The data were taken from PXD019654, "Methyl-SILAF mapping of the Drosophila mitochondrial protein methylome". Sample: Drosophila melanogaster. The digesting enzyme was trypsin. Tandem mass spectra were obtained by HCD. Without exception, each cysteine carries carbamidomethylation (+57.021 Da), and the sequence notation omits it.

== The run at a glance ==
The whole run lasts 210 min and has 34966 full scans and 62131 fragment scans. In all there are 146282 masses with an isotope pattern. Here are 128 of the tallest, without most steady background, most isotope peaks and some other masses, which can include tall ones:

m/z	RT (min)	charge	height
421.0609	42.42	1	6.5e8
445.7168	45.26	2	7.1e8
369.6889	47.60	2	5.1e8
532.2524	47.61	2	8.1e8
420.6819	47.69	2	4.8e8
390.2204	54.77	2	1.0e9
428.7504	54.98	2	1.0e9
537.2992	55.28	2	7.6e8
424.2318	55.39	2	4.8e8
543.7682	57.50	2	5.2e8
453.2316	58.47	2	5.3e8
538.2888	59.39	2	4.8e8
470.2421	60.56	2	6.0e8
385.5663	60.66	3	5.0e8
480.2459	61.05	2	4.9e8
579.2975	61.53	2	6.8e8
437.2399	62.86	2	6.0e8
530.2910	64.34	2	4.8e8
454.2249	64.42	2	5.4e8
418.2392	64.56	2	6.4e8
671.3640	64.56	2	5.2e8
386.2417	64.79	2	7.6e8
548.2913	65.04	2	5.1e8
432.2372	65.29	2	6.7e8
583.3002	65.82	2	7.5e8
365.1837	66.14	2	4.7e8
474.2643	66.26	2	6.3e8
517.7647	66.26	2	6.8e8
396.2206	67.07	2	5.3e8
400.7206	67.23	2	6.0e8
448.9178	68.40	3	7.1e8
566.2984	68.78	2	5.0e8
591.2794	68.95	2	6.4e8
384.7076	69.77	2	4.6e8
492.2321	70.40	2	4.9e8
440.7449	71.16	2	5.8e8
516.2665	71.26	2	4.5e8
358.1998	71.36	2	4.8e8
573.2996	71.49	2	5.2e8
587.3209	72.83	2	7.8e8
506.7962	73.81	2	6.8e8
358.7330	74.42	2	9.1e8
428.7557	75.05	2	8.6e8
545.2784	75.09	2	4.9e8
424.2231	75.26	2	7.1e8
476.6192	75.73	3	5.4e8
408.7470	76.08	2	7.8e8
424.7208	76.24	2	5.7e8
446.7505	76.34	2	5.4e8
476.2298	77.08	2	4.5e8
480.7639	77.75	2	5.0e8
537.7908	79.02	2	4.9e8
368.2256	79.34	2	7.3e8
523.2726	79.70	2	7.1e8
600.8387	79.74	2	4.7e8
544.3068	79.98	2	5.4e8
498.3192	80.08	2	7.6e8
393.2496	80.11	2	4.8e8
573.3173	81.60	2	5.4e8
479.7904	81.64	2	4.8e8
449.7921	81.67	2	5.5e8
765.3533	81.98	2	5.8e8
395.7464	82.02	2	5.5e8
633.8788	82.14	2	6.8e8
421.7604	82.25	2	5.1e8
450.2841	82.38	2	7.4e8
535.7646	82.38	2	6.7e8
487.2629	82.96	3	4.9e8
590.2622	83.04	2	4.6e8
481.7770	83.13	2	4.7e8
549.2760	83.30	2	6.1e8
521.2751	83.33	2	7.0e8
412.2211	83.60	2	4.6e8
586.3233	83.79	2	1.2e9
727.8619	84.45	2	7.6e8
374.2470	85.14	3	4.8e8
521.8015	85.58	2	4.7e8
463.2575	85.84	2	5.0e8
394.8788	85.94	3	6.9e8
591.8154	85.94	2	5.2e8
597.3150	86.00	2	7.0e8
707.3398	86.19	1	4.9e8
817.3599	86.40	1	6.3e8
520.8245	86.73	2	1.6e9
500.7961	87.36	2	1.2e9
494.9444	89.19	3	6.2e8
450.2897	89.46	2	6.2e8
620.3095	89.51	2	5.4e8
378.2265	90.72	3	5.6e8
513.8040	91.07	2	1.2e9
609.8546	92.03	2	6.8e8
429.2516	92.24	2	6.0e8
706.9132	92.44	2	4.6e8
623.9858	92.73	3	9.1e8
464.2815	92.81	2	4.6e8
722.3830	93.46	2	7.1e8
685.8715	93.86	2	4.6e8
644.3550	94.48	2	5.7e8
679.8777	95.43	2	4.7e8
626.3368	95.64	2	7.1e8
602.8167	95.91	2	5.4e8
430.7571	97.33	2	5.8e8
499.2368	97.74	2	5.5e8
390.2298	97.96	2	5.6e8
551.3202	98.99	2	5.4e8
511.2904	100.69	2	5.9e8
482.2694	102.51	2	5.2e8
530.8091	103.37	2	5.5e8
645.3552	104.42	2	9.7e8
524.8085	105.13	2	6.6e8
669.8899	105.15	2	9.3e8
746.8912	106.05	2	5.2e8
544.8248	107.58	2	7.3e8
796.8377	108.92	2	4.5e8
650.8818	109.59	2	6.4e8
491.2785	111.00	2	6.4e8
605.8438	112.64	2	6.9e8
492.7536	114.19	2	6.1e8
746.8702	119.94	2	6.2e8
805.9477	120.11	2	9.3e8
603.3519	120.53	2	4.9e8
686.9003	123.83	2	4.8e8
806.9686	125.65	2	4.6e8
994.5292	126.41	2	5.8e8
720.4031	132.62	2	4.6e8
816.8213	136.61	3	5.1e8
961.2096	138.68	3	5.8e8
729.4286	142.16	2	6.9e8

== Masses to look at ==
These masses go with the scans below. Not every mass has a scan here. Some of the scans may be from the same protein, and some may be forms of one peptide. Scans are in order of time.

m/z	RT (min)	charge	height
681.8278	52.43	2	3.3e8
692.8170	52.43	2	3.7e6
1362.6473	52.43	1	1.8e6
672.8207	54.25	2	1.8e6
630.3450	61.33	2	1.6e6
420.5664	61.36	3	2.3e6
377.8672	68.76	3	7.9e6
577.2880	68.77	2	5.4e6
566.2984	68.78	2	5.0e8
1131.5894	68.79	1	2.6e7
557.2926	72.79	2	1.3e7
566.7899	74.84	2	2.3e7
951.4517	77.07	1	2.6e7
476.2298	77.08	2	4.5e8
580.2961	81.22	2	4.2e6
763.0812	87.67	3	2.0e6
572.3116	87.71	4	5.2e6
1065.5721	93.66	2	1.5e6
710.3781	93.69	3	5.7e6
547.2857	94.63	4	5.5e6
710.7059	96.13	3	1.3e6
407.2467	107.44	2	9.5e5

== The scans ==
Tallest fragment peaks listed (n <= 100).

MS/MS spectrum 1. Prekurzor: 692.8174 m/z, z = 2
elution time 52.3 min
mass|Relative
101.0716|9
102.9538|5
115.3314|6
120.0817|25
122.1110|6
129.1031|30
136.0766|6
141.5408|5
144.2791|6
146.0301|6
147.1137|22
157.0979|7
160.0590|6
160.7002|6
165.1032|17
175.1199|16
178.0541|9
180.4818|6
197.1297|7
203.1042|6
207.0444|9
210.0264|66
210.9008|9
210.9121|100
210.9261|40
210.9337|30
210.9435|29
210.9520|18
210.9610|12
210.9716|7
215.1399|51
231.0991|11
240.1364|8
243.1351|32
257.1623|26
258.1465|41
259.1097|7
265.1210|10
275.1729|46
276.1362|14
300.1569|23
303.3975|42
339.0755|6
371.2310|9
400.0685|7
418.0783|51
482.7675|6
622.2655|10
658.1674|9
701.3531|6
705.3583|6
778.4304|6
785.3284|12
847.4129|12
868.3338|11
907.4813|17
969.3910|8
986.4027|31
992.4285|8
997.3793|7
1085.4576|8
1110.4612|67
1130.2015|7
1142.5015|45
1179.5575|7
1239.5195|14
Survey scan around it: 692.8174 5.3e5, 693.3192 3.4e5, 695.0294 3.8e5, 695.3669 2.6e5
Annotated peaks: immonium Q at 101.0716, y1-H2O at 129.1031, y1 at 147.1137, a2 at 215.1399, b2 at 243.1351, y2-H2O at 257.1623, y2-NH3 at 258.1465, y2 at 275.1729, b3 at 300.1569, y8-NH3 at 969.3910, y8 at 986.4027, b10 at 1110.4612, y10 at 1142.5015
Likeliest peptide: LEGVETTNEDQK with a sodium ion in place of a proton (+21.982 Da) (unlocalised) [40%]
Protein: Heat shock protein 60A (Hsp60A, O02649), if the peptide is right

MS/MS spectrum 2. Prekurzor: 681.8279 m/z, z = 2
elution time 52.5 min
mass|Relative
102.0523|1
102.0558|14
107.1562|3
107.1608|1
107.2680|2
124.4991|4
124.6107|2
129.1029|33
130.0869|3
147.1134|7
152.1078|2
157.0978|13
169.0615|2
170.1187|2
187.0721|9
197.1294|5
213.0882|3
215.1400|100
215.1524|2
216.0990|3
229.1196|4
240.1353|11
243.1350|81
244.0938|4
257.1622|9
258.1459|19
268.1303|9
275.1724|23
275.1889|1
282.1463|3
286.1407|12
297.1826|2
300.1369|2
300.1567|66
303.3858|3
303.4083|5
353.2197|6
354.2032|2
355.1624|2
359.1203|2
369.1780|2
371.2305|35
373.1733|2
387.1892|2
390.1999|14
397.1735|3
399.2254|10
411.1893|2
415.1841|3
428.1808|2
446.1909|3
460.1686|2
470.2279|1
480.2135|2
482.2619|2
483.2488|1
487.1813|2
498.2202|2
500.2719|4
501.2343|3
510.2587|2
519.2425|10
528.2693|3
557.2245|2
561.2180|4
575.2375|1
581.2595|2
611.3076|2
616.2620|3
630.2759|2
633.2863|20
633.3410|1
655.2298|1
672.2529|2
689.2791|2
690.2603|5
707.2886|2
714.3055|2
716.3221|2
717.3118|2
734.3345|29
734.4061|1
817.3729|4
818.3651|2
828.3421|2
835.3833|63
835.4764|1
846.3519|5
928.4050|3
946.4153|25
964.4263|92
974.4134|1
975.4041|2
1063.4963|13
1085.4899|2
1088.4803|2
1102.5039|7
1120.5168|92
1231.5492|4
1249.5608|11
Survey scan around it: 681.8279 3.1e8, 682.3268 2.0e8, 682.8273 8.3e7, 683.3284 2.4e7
Annotated peaks: immonium E at 102.0558, y1-H2O at 129.1029, y1-NH3 at 130.0869, y1 at 147.1134, int GV at 157.0978, int EG-H2O at 169.0615, int EG at 187.0721, a2 at 215.1400, int TN at 216.0990, int VE at 229.1196, b2 at 243.1350, int NE at 244.0938, y2-H2O at 257.1622, y2-NH3 at 258.1459, int EGV-H2O at 268.1303, y2 at 275.1724, b3-H2O at 282.1463, int EGV at 286.1407, b3 at 300.1567, int NED at 359.1203, a4 at 371.2305, y3-NH3 at 373.1733, int GVET at 387.1892, y3 at 390.1999, b4 at 399.2254, int EGVE at 415.1841, int ETTN at 446.1909, int TNED at 460.1686, int NEDQ at 487.1813, a5 at 500.2719, y4-H2O at 501.2343, b5-H2O at 510.2587, y4 at 519.2425, b5 at 528.2693, b6-H2O at 611.3076, y5-NH3 at 616.2620, y5 at 633.2863, y6-H2O at 716.3221, y6-NH3 at 717.3118, y6 at 734.3345, y7-H2O at 817.3729, y7 at 835.3833, y8-H2O at 946.4153, y8 at 964.4263, y9 at 1063.4963, b10 at 1088.4803, y10-H2O at 1102.5039, y10 at 1120.5168, y11-H2O at 1231.5492, y11 at 1249.5608
Likeliest peptide: LEGVETTNEDQK [99%]
Protein: Heat shock protein 60A (Hsp60A, O02649)

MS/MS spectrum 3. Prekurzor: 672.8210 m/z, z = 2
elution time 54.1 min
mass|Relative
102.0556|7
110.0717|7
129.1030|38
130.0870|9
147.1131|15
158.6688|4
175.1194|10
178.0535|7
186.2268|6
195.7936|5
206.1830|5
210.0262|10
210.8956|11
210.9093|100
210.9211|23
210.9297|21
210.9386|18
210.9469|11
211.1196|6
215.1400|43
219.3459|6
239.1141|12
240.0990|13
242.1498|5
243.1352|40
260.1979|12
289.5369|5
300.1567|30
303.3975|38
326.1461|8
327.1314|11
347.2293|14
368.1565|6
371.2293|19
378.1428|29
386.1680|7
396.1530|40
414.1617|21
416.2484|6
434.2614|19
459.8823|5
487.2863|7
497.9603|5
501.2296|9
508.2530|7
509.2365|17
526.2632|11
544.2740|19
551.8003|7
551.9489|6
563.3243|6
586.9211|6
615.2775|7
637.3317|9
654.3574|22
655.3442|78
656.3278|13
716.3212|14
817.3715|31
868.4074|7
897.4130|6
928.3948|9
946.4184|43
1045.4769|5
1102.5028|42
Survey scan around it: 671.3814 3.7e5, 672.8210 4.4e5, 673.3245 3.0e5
Compared with scan 2, this peptide measures about 18.01 Da lighter. The peaks in common include that scan's b2, b3 and y1. Moved by the same mass: scan 2's y4 to 501.2296, y5 to 615.2775, y6 to 716.3212, y7 to 817.3715, y8 to 946.4184.
Annotated peaks: immonium E at 102.0556, y1-H2O at 129.1030, y1-NH3 at 130.0870, y1 at 147.1131, a2 at 215.1400, b2 at 243.1352, b3 at 300.1567, y4 at 501.2296, y5 at 615.2775, y6 at 716.3212, y7 at 817.3715, y8-H2O at 928.3948, y8 at 946.4184, y9 at 1045.4769, y10 at 1102.5028
Likeliest peptide: LEGVETTNED[Dehydrated]QK [65%] or LEGVETTNE[Dehydrated]DQK [20%]
Protein: Heat shock protein 60A (Hsp60A, O02649)

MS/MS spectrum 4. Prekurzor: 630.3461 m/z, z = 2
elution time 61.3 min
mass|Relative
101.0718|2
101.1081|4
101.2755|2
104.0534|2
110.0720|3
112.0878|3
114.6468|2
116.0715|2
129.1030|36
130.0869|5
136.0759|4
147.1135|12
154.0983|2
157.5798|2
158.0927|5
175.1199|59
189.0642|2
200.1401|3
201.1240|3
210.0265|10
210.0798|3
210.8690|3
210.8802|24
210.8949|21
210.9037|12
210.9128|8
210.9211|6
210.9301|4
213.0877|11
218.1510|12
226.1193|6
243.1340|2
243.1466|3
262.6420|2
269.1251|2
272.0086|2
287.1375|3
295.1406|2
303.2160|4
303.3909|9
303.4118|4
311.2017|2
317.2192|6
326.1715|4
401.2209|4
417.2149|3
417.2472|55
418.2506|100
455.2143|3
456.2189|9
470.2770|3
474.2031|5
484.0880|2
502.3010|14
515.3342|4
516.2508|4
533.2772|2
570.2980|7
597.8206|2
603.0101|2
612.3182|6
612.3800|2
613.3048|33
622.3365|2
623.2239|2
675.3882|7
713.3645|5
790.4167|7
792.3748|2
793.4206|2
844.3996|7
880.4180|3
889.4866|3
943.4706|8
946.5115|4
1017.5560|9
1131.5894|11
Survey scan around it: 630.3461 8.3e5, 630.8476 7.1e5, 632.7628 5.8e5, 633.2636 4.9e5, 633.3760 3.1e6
Annotated peaks: a1 at 101.1081, immonium M at 104.0534, y1-H2O at 129.1030, y1-NH3 at 130.0869, y1 at 147.1135, y2-H2O at 200.1401, y2-NH3 at 201.1240, y2 at 218.1510, b2-NH3 at 226.1193, b2 at 243.1466, y3 at 317.2192, b5 at 470.2770, y7 at 675.3882, b8 at 713.3645, y8 at 790.4167, b9 at 844.3996, y9 at 889.4866, b10 at 943.4706, y10 at 946.5115, y11 at 1017.5560, y12 at 1131.5894
Likeliest peptide: KNAGVDGAMVVAK [99%]
Protein: Heat shock protein 60A (Hsp60A, O02649) (or a close relative)

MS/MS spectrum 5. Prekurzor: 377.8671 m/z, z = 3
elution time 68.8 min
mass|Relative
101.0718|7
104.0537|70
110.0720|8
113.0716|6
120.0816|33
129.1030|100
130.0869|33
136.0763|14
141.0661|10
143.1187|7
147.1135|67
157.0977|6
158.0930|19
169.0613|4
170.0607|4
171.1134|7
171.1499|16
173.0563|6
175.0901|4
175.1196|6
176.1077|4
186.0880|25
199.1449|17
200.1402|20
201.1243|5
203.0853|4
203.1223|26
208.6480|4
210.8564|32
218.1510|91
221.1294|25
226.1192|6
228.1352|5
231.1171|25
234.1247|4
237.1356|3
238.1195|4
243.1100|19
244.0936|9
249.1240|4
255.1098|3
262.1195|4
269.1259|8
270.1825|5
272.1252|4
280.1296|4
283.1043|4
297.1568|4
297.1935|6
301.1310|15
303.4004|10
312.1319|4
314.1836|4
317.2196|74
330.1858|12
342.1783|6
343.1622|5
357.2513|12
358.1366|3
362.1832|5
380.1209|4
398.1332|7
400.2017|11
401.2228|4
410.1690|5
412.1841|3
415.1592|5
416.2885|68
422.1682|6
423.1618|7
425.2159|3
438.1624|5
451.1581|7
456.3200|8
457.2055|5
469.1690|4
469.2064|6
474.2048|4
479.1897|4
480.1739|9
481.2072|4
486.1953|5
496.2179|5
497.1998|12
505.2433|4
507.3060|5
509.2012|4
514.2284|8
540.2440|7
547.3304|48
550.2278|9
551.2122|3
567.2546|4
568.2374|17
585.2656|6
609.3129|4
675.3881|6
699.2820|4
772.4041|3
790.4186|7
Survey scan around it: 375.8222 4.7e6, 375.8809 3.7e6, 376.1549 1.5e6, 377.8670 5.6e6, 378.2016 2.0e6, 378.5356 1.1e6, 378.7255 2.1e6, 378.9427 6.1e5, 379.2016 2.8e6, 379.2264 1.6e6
Against scan 4, this peptide measures about 128.10 Da lighter. The peaks in common include that scan's y1, y2, y3, y7 and y8. Shifted by that mass: scan 4's b5 to 342.1783 (b4 here), b8 to 585.2656 (b7 here).
Annotated peaks: immonium M at 104.0537, y1-H2O at 129.1030, y1-NH3 at 130.0869, int VA-CO at 143.1187, y1 at 147.1135, int GV at 157.0977, a2 at 158.0930, b2-NH3 at 169.0613, int VA at 171.1134, int VV-CO at 171.1499, int DG at 173.0563, int AM-CO at 175.0901, b2 at 186.0880, int VV at 199.1449, y2-H2O at 200.1402, y2-NH3 at 201.1243, int AM at 203.0853, int MV-CO at 203.1223, y4 2+ at 208.6480, y2 at 218.1510, int AGV at 228.1352, int MV at 231.1171, b3 at 243.1100, int DGA at 244.0936, int VVA at 270.1825, int GVD at 272.1252, a4 at 314.1836, y3 at 317.2196, int MVV at 330.1858, b4 at 342.1783, int AGVD at 343.1622, int AMVV at 401.2228, y4 at 416.2885, b5 at 457.2055, b6-H2O at 496.2179, b6-NH3 at 497.1998, b6 at 514.2284, y5 at 547.3304, b7-H2O at 567.2546, b7-NH3 at 568.2374, b7 at 585.2656, y7 at 675.3881, b8-NH3 at 699.2820, y8-H2O at 772.4041, y8 at 790.4186
Likeliest peptide: NAGVDGAMVVAK [99%]
Protein: Heat shock protein 60A (Hsp60A, O02649) (or a close relative)

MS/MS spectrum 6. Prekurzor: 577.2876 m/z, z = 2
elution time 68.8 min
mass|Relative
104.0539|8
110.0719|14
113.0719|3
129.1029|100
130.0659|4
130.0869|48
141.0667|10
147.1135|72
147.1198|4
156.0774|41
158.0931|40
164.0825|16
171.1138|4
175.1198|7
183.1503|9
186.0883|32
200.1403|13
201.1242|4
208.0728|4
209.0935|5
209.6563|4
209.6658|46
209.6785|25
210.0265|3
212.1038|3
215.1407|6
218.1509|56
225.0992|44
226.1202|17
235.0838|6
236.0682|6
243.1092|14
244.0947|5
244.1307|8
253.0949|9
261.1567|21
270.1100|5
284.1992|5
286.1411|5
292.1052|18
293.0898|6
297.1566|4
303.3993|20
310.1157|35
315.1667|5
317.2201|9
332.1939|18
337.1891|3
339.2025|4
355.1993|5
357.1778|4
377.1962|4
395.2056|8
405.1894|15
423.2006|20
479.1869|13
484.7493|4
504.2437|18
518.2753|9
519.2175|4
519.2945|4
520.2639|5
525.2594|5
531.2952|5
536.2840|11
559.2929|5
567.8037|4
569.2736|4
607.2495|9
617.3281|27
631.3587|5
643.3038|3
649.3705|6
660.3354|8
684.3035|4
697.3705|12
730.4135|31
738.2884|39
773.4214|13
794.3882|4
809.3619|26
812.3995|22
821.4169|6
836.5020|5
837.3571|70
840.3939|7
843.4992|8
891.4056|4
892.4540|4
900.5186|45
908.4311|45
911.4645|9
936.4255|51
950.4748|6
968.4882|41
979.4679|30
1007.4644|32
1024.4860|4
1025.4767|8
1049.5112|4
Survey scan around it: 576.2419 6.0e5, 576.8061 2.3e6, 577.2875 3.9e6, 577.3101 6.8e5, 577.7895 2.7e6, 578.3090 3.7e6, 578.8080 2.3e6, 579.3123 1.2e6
Against scan 5, this peptide measures about 21.98 Da heavier. The peaks in common include that scan's b2, b3, y1, y2 and y3. Moved by the same mass: scan 5's b5 to 479.1869, b7 to 607.2495, y8 to 812.3995.
Annotated peaks: immonium M at 104.0539, y1-H2O at 129.1029, y1-NH3 at 130.0869, y1 at 147.1135, a2 at 158.0931, b2 at 186.0883, y2-H2O at 200.1403, y2-NH3 at 201.1242, y2 at 218.1509, b3-H2O at 225.0992, b3 at 243.1092, y3 at 317.2201, b5 at 479.1869, y10 2+ at 484.7493, y11 2+ at 520.2639, b7 at 607.2495, b8 at 738.2884, y8-H2O at 794.3882, a9 at 809.3619, y8 at 812.3995, b9 at 837.3571, a10 at 908.4311, y9 at 911.4645, b10 at 936.4255, y10-H2O at 950.4748, y10 at 968.4882, a11 at 979.4679, b11 at 1007.4644
Likeliest peptide: NAGVDGAMVVAK plus a sodium ion in place of a proton (+21.982 Da), site not determined [90%]
Protein: Heat shock protein 60A (Hsp60A, O02649) (or a close relative)

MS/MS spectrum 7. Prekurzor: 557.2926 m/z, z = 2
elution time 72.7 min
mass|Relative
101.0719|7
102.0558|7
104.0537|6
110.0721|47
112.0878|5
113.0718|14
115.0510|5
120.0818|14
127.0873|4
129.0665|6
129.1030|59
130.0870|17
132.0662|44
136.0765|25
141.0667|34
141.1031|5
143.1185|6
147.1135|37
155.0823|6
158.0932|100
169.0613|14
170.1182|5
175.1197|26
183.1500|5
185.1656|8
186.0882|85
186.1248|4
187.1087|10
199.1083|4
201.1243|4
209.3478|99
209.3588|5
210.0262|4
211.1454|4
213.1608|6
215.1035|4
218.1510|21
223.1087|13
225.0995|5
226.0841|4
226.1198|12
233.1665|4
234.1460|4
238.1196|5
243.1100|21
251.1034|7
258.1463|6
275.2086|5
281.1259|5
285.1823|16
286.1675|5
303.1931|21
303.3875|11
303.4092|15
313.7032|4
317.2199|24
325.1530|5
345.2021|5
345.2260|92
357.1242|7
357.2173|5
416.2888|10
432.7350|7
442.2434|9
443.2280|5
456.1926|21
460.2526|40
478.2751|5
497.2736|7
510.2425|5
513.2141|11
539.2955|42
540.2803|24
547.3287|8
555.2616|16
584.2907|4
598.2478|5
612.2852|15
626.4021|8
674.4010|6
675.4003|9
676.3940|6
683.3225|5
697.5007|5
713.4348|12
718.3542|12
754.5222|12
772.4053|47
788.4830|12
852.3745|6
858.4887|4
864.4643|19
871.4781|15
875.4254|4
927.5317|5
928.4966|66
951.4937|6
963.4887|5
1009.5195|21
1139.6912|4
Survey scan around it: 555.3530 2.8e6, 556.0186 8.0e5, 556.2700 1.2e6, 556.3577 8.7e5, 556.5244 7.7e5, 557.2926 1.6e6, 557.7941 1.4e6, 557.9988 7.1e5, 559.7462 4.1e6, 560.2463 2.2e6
Relative to scan 5, this peptide measures about 18.01 Da lighter. Recurring here: scan 5's b2, b3, y1, y2, y3, y4 and y5. Moved by the same mass: scan 5's y8 to 772.4053.
Annotated peaks: immonium M at 104.0537, y1-H2O at 129.1030, y1-NH3 at 130.0870, y1 at 147.1135, a2 at 158.0932, b2-NH3 at 169.0613, b2 at 186.0882, y2-NH3 at 201.1243, y2 at 218.1510, b3-H2O at 225.0995, b3-NH3 at 226.0841, b3 at 243.1100, y3 at 317.2199, b4-NH3 at 325.1530, int D[Dehydrated]GAM at 357.1242, y4 at 416.2888, y5 at 547.3287, y8 at 772.4053, y9 at 871.4781, y10 at 928.4966
Likeliest peptide: NAGVD[Dehydrated]GAMVVAK [90%]
Protein: Heat shock protein 60A (Hsp60A, O02649) (or a close relative)

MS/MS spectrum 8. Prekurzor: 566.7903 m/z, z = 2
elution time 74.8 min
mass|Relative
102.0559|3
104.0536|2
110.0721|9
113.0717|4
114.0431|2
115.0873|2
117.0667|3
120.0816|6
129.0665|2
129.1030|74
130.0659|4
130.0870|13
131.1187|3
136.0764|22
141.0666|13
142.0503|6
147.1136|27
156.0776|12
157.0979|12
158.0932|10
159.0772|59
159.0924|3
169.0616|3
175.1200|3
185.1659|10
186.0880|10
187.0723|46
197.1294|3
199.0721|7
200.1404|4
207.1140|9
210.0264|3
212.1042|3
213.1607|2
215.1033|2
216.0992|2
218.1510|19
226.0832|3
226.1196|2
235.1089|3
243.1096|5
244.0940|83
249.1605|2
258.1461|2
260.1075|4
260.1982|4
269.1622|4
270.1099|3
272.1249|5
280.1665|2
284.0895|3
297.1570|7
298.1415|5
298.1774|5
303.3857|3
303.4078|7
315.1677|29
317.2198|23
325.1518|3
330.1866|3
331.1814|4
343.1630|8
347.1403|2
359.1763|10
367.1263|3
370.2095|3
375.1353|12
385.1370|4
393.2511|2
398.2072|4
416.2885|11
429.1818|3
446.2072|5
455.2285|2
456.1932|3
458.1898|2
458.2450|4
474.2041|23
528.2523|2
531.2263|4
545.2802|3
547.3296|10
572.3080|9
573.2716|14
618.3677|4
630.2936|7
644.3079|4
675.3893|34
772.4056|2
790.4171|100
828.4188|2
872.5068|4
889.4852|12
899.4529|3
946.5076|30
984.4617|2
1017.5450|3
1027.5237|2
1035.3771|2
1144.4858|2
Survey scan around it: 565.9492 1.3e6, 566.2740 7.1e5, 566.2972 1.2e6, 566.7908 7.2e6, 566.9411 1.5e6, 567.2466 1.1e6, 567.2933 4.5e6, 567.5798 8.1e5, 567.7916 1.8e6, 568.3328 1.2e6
Compared with scan 5, this peptide measures about 0.99 Da heavier. Recurring here: scan 5's y1, y2, y3, y4, y5, y7 and y8. Shifted by that mass: scan 5's b2 to 187.0723, b3 to 244.0940, b4 to 343.1630, b5 to 458.1898.
Annotated peaks: immonium M at 104.0536, int AG at 129.0665, y1-H2O at 129.1030, y1-NH3 at 130.0870, y1 at 147.1136, int GV at 157.0979, a2 at 159.0772, b2-H2O at 169.0616, b2 at 187.0723, y2-H2O at 200.1404, int VD at 215.1033, a3 at 216.0992, y2 at 218.1510, b3-H2O at 226.0832, b3 at 244.0940, int GAM at 260.1075, int GVD at 272.1249, a4 at 315.1677, y3 at 317.2198, b4-H2O at 325.1518, int MVV at 330.1866, b4 at 343.1630, int GAMV at 359.1763, int DGAM at 375.1353, y4 at 416.2885, b5 at 458.1898, y5 at 547.3296, y6 at 618.3677, y7 at 675.3893, y8-H2O at 772.4056, y8 at 790.4171, y9 at 889.4852, y10 at 946.5076, y11 at 1017.5450
Likeliest peptide: N[Deamidated]AGVDGAMVVAK [99%]
Protein: Heat shock protein 60A (Hsp60A, O02649) (or a close relative)

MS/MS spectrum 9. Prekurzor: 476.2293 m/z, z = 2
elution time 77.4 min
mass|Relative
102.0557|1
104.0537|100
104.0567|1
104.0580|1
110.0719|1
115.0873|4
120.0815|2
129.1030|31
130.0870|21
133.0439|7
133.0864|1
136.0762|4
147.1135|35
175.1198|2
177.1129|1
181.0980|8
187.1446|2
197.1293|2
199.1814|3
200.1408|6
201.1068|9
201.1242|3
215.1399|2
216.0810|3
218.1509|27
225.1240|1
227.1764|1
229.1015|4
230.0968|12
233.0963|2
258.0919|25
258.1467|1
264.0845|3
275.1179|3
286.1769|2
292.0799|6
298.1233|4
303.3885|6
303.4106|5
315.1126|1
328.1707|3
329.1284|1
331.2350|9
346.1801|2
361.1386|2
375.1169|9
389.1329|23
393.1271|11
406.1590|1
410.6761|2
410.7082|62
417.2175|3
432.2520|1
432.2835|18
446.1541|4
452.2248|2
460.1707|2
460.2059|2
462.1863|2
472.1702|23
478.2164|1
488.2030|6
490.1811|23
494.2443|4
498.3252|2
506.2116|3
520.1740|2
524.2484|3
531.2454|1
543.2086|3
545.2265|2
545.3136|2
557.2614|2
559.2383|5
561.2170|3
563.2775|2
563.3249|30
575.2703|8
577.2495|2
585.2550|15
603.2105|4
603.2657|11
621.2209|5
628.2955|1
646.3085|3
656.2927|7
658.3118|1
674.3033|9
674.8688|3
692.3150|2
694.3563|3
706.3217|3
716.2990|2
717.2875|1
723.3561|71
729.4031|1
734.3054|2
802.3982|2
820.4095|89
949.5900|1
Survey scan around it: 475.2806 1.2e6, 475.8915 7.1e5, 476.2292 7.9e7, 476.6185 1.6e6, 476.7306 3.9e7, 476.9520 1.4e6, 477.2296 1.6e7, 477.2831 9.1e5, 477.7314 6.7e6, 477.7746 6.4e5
Annotated peaks: immonium M at 104.0537, y1-H2O at 129.1030, y1-NH3 at 130.0870, immonium C(cam) at 133.0439, y1 at 147.1135, int TI-CO at 187.1446, int TI-H2O at 197.1293, y2-H2O at 200.1408, a2 at 201.1068, y2-NH3 at 201.1242, int TI at 215.1399, y2 at 218.1509, b2 at 229.1015, int PC-CO at 230.0968, int MT at 233.0963, int PC at 258.0919, int CM-CO at 264.0845, int TIA at 286.1769, int CM at 292.0799, int MTI-H2O at 328.1707, y3 at 331.2350, int MTI at 346.1801, a3 at 361.1386, int CMT-H2O at 375.1169, b3 at 389.1329, int CMT at 393.1271, y7 2+ at 410.7082, int MTIA at 417.2175, y4 at 432.2835, int PCMT at 490.1811, int CMTI at 506.2116, b4 at 520.1740, y5-H2O at 545.3136, y5 at 563.3249, b5-H2O at 603.2105, int PCMTI at 603.2657, b5 at 621.2209, int PCMTIA at 674.3033, b6-H2O at 716.2990, y6 at 723.3561, b6 at 734.3054, y7-H2O at 802.3982, y7 at 820.4095
Likeliest peptide: MPCMTIAK [99%]
Protein: Heat shock protein 60A (Hsp60A, O02649)

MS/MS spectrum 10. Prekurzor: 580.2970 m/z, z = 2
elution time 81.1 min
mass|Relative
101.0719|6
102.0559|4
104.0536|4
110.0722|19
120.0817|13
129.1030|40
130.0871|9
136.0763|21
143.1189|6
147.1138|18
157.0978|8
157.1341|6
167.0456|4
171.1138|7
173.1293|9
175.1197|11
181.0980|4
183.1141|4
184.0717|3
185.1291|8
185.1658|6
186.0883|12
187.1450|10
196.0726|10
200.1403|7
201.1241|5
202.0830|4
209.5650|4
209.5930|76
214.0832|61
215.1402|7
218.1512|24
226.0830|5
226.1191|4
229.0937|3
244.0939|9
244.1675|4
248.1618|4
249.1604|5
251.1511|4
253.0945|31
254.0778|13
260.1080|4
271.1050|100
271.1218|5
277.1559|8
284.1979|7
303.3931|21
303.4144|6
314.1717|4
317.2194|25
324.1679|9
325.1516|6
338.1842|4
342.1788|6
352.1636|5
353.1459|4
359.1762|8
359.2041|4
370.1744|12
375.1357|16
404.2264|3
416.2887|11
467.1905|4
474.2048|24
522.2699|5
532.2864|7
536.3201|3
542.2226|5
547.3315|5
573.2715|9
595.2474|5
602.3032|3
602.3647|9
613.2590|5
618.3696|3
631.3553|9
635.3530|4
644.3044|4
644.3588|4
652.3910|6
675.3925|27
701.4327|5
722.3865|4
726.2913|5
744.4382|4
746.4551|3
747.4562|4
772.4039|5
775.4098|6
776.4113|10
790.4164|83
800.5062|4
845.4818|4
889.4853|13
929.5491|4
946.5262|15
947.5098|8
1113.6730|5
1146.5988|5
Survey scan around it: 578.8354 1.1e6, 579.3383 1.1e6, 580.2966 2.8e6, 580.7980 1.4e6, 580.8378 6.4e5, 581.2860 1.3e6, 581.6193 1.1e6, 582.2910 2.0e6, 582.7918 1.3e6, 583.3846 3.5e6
Compared with scan 5, this peptide measures about 28.00 Da heavier. Recurring here: that scan's y1, y2, y3, y4, y5, y7 and y8. Shifted by that mass: that scan's b2 to 214.0832, b3 to 271.1050, b4 to 370.1744, b6 to 542.2226, b7 to 613.2590.
Annotated peaks: immonium M at 104.0536, y1-H2O at 129.1030, y1-NH3 at 130.0871, int VA-CO at 143.1189, y1 at 147.1138, int GV at 157.0978, int VA at 171.1138, a2 at 186.0883, b2-H2O at 196.0726, y2-H2O at 200.1403, y2-NH3 at 201.1241, b2 at 214.0832, y2 at 218.1512, int DGA at 244.0939, b3-H2O at 253.0945, b3-NH3 at 254.0778, int GAM at 260.1080, b3 at 271.1050, y3 at 317.2194, a4 at 342.1788, b4-H2O at 352.1636, b4-NH3 at 353.1459, int GAMV at 359.1762, b4 at 370.1744, int DGAM at 375.1357, y4 at 416.2887, b5-H2O at 467.1905, b6 at 542.2226, y5 at 547.3315, b7-H2O at 595.2474, b7 at 613.2590, y6 at 618.3696, y7 at 675.3925, b8-H2O at 726.2913, y8-H2O at 772.4039, y8 at 790.4164, y9 at 889.4853
Likeliest peptide: [Formyl]-NAGVDGAMVVAK [70%]
Protein: Heat shock protein 60A (Hsp60A, O02649) (or a close relative), if the peptide is right

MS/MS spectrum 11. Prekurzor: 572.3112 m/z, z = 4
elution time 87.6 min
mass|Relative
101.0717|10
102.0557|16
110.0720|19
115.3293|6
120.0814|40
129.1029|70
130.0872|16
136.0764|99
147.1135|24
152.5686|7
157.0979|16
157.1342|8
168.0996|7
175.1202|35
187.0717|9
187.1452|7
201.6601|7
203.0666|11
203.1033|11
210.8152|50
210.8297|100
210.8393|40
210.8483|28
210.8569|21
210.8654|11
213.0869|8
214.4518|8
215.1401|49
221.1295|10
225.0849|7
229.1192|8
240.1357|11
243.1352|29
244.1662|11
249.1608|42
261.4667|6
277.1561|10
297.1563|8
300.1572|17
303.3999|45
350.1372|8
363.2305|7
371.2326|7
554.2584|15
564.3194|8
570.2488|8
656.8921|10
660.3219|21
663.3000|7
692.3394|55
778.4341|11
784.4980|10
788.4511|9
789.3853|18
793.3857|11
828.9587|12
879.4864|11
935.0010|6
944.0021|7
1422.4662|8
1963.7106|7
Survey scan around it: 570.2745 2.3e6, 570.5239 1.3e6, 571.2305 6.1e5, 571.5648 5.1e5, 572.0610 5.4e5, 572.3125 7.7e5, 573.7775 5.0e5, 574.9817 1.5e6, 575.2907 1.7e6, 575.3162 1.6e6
Annotated peaks: immonium Q at 101.0717, immonium E at 102.0557, y1 at 175.1202, a2 at 215.1401, b2 at 243.1352, b3 at 300.1572, y11 2+ at 656.8921, y13 2+ at 778.4341, y14 2+ at 828.9587, y15 2+ at 879.4864, y16-H2O 2+ at 935.0010, y16 2+ at 944.0021
Likeliest peptide: LEGVETTNEDQKLGVEIVRR at M+1 [90%]
Protein: Heat shock protein 60A (Hsp60A, O02649)

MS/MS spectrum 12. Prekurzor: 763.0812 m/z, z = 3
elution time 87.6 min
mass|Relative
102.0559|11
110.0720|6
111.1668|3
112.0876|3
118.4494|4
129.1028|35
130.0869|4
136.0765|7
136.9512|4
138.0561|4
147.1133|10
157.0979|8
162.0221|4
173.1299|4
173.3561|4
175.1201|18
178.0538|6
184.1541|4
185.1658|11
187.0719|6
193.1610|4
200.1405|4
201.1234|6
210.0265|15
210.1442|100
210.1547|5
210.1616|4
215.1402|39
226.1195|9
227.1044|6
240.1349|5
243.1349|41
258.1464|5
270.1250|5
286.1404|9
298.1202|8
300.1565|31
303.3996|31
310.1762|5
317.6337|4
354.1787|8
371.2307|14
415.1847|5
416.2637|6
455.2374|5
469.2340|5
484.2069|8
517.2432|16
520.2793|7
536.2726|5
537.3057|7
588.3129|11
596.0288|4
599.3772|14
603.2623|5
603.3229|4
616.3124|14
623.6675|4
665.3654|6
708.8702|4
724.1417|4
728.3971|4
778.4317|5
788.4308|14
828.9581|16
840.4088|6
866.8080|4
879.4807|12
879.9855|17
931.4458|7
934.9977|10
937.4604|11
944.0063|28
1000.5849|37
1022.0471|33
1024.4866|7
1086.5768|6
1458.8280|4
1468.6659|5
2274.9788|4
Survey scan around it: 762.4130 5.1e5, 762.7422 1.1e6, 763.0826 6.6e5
Annotated peaks: immonium E at 102.0559, immonium R-NH3 at 112.0876, y1 at 175.1201, a2 at 215.1402, b2 at 243.1349, int EGV at 286.1404, b3 at 300.1565, int EGVE at 415.1847, y10 2+ at 599.3772, y13 2+ at 778.4317, y14 2+ at 828.9581, y15 2+ at 879.4807, y15 2+ isotope at 879.9855, y16-H2O 2+ at 934.9977, y16 2+ at 944.0063, y18 2+ at 1022.0471, y19 2+ at 1086.5768
Likeliest peptide: LEGVETTNEDQKLGVEIVRR at M+2 [90%]
Protein: Heat shock protein 60A (Hsp60A, O02649)

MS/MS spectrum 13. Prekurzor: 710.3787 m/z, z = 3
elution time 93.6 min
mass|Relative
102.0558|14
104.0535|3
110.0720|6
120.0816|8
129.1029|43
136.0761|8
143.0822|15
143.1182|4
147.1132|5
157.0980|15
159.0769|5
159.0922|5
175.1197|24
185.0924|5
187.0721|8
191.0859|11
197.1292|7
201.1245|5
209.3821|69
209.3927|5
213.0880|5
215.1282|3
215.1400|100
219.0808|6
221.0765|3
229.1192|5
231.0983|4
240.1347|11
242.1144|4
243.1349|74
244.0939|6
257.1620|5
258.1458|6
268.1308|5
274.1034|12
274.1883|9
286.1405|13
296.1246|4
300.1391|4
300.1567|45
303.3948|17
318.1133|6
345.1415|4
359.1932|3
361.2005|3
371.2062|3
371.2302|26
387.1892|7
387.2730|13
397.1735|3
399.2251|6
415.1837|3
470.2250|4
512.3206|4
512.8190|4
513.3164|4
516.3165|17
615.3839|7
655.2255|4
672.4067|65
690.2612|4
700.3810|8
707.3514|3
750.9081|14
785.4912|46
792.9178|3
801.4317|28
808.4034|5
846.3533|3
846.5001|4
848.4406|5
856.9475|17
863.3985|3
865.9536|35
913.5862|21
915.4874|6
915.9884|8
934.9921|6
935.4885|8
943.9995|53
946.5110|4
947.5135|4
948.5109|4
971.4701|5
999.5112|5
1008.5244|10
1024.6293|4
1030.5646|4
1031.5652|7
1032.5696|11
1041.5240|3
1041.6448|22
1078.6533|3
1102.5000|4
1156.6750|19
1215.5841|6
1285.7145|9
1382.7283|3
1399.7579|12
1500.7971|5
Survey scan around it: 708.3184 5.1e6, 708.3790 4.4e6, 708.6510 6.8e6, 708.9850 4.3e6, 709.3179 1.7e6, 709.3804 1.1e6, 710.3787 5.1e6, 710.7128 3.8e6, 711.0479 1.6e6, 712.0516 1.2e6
Against scan 2, the neutral mass is about 766.47 Da heavier. Shared peaks include that scan's b2, b3 and b4. Shifted by that mass: scan 2's y1 to 913.5862 (y8 here), y2 to 1041.6448 (y9 here), y3 to 1156.6750 (y10 here), y4 to 1285.7145 (y11 here), y5 to 1399.7579 (y12 here).
Annotated peaks: immonium E at 102.0558, int GV-CO at 129.1029, int GV at 157.0980, int EG-CO at 159.0769, y1 at 175.1197, int EG at 187.0721, int VE-CO at 201.1245, int ET-H2O at 213.0880, a2 at 215.1400, int VE at 229.1192, int ET at 231.0983, b2 at 243.1349, int NE at 244.0939, y2-NH3 at 257.1620, int EGV-H2O at 268.1308, y2 at 274.1883, int EGV at 286.1405, b3 at 300.1567, int TNE at 345.1415, a4 at 371.2302, int GVET at 387.1892, y3 at 387.2730, b4 at 399.2251, int EGVE at 415.1837, y9-H2O 2+ at 512.3206, y9-H2O 2+ isotope at 512.8190, y9-H2O 2+ 2nd isotope at 513.3164, y4 at 516.3165, y5 at 615.3839, y6 at 672.4067, y12 2+ at 700.3810, y13 2+ at 750.9081, y7 at 785.4912, y14-NH3 2+ at 792.9178, y14 2+ at 801.4317, y15-H2O 2+ at 856.9475, y15 2+ at 865.9536, y8 at 913.5862, y16 2+ at 915.4874, y16 2+ isotope at 915.9884, y17-H2O 2+ at 934.9921, y17-NH3 2+ at 935.4885, y17 2+ at 943.9995, y18-H2O 2+ at 999.5112, y18 2+ at 1008.5244, y9 at 1041.6448, y10 at 1156.6750, y11 at 1285.7145, y12-NH3 at 1382.7283, y12 at 1399.7579, y13 at 1500.7971
Likeliest peptide: LEGVETTNEDQKLGVEIVR [99%]
Protein: Heat shock protein 60A (Hsp60A, O02649)

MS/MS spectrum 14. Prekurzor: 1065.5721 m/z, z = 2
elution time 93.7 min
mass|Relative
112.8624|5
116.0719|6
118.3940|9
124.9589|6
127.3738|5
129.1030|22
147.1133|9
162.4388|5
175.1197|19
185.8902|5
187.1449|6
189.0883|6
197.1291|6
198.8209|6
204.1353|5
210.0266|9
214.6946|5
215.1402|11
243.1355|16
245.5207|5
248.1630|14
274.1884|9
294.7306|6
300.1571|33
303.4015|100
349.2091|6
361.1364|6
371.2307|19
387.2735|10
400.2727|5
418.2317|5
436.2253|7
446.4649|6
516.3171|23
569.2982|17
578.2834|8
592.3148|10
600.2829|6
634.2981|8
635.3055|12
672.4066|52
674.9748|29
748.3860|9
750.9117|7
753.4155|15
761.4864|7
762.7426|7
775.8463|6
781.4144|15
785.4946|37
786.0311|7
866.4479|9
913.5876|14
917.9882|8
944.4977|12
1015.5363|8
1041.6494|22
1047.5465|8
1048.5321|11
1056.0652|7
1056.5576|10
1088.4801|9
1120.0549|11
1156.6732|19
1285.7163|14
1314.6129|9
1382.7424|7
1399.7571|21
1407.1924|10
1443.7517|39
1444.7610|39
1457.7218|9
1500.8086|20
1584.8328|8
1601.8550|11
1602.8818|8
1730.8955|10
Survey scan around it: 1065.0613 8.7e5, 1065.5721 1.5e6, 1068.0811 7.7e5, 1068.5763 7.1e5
Annotated peaks: y1 at 175.1197, a2 at 215.1402, b2 at 243.1355, y2 at 274.1884, b3 at 300.1571, y3 at 387.2735, y4 at 516.3171, y6 at 672.4066, y13 2+ at 750.9117, y7 at 785.4946, y8 at 913.5876, y9 at 1041.6494, precursor-H2O 2+ at 1056.0652, precursor-NH3 2+ at 1056.5576, b10 at 1088.4801, y10 at 1156.6732, y11 at 1285.7163, y12-NH3 at 1382.7424, y12 at 1399.7571, b13 at 1457.7218, y13 at 1500.8086, y14-NH3 at 1584.8328, y14 at 1601.8550, y15 at 1730.8955
Likeliest peptide: LEGVETTNEDQKLGVEIVR at M+1 [90%]
Protein: Heat shock protein 60A (Hsp60A, O02649)

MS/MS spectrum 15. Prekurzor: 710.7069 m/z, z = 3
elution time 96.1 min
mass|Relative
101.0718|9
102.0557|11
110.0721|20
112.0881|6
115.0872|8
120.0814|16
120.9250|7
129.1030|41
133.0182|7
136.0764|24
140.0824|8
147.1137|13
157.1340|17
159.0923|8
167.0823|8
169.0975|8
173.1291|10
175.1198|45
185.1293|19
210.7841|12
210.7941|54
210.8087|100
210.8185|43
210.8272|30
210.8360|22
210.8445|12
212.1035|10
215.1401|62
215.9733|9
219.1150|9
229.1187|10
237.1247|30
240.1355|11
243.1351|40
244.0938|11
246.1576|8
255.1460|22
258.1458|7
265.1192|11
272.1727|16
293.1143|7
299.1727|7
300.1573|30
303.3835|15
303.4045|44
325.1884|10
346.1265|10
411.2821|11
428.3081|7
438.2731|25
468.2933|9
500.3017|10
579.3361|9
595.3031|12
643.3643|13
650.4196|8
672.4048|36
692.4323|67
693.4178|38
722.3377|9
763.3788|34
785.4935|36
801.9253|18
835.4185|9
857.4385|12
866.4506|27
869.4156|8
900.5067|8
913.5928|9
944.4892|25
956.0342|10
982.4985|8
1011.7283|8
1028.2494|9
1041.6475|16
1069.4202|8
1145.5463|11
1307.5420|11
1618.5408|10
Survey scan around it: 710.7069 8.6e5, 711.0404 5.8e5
Relative to scan 13, the neutral mass is about 0.98 Da heavier. Recurring here: that scan's b2, b3, y1, y6, y7, y8 and y9. Moved by the same mass, divided by the ion's charge: scan 13's y14 2+ to 801.9253, y15 2+ to 866.4506, y17 2+ to 944.4892.
Annotated peaks: immonium Q at 101.0718, immonium E at 102.0557, immonium R-NH3 at 112.0881, y1 at 175.1198, a2 at 215.1401, b2 at 243.1351, b3 at 300.1573, int TN[Deamidated]E at 346.1265, y11 2+ at 643.3643, y6 at 672.4048, y7 at 785.4935, y14 2+ at 801.9253, y15-H2O 2+ at 857.4385, y15 2+ at 866.4506, y8 at 913.5928, y17 2+ at 944.4892, y9 at 1041.6475
Likeliest peptide: LEGVETTN[Deamidated]EDQKLGVEIVR [95%]
Protein: Heat shock protein 60A (Hsp60A, O02649)

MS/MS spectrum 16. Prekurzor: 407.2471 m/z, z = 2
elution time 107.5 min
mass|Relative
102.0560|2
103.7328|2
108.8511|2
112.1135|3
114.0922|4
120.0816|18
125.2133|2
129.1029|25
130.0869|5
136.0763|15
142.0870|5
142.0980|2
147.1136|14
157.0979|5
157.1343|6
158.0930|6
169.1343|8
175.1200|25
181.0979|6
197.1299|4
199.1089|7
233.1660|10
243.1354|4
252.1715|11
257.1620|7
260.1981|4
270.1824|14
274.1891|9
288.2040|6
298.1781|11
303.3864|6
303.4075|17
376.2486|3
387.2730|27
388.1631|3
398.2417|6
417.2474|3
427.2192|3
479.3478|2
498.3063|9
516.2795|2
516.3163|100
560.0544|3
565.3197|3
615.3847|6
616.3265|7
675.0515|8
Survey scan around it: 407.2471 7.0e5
Relative to scan 13, this peptide measures about 1315.63 Da lighter. The peaks in common include that scan's y1, y2, y3, y4 and y5.
Annotated peaks: immonium E at 102.0560, a1 at 114.0922, int GV-CO at 129.1029, b1 at 142.0870, int GV at 157.0979, y1-NH3 at 158.0930, y1 at 175.1200, b2-H2O at 181.0979, b2 at 199.1089, int EI at 243.1354, y2-NH3 at 257.1620, a3 at 270.1824, y2 at 274.1891, b3 at 298.1781, y3 at 387.2730, precursor-H2O 2+ at 398.2417, b4 at 427.2192, y4-H2O at 498.3063, y4 at 516.3163, y5 at 615.3847
Likeliest peptide: [Formyl]-LGVEIVR [90%]
Protein: Heat shock protein 60A (Hsp60A, O02649)

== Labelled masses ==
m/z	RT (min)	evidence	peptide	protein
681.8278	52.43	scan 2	LEGVETTNEDQK	Hsp60A
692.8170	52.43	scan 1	LEGVETTNEDQK + a sodium ion in place of a proton (+21.982 Da) (site open) (only a guess)	Hsp60A, if the peptide is right
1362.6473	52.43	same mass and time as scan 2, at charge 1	LEGVETTNEDQK	Hsp60A
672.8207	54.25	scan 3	LEGVETTNED[Dehydrated]QK (site uncertain)	Hsp60A
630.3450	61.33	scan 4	KNAGVDGAMVVAK	Hsp60A (or a close relative)
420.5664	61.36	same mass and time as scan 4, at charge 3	KNAGVDGAMVVAK	Hsp60A (or a close relative)
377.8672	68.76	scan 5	NAGVDGAMVVAK	Hsp60A (or a close relative)
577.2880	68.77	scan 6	NAGVDGAMVVAK with a sodium ion in place of a proton (+21.982 Da) (unlocalised)	Hsp60A (or a close relative)
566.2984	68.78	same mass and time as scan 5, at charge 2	NAGVDGAMVVAK	Hsp60A (or a close relative)
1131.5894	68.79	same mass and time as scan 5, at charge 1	NAGVDGAMVVAK	Hsp60A (or a close relative)
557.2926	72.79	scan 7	NAGVD[Dehydrated]GAMVVAK	Hsp60A (or a close relative)
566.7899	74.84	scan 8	N[Deamidated]AGVDGAMVVAK	Hsp60A (or a close relative)
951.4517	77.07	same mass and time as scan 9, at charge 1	MPCMTIAK	Hsp60A
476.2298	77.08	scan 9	MPCMTIAK	Hsp60A
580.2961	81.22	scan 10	[Formyl]-NAGVDGAMVVAK (uncertain)	Hsp60A (or a close relative), if the peptide is right
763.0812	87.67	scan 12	LEGVETTNEDQKLGVEIVRR at M+2	Hsp60A
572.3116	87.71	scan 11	LEGVETTNEDQKLGVEIVRR at M+1	Hsp60A
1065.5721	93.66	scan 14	LEGVETTNEDQKLGVEIVR at M+1	Hsp60A
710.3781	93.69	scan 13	LEGVETTNEDQKLGVEIVR	Hsp60A
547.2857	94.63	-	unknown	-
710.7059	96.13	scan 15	LEGVETTN[Deamidated]EDQKLGVEIVR	Hsp60A
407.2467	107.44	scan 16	[Formyl]-LGVEIVR	Hsp60A

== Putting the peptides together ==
- Scans 2, 3, 4, 5, 6, 7, 8, 9, 11, 12, 13, 14, 15 and 16: 7 peptides of Heat shock protein 60A (Hsp60A, O02649). These scans cover residues 447-466 and 470-489 of its 573 residues. 2 of the peptides could also come from a close relative. Scans 1 and 10 may belong here too.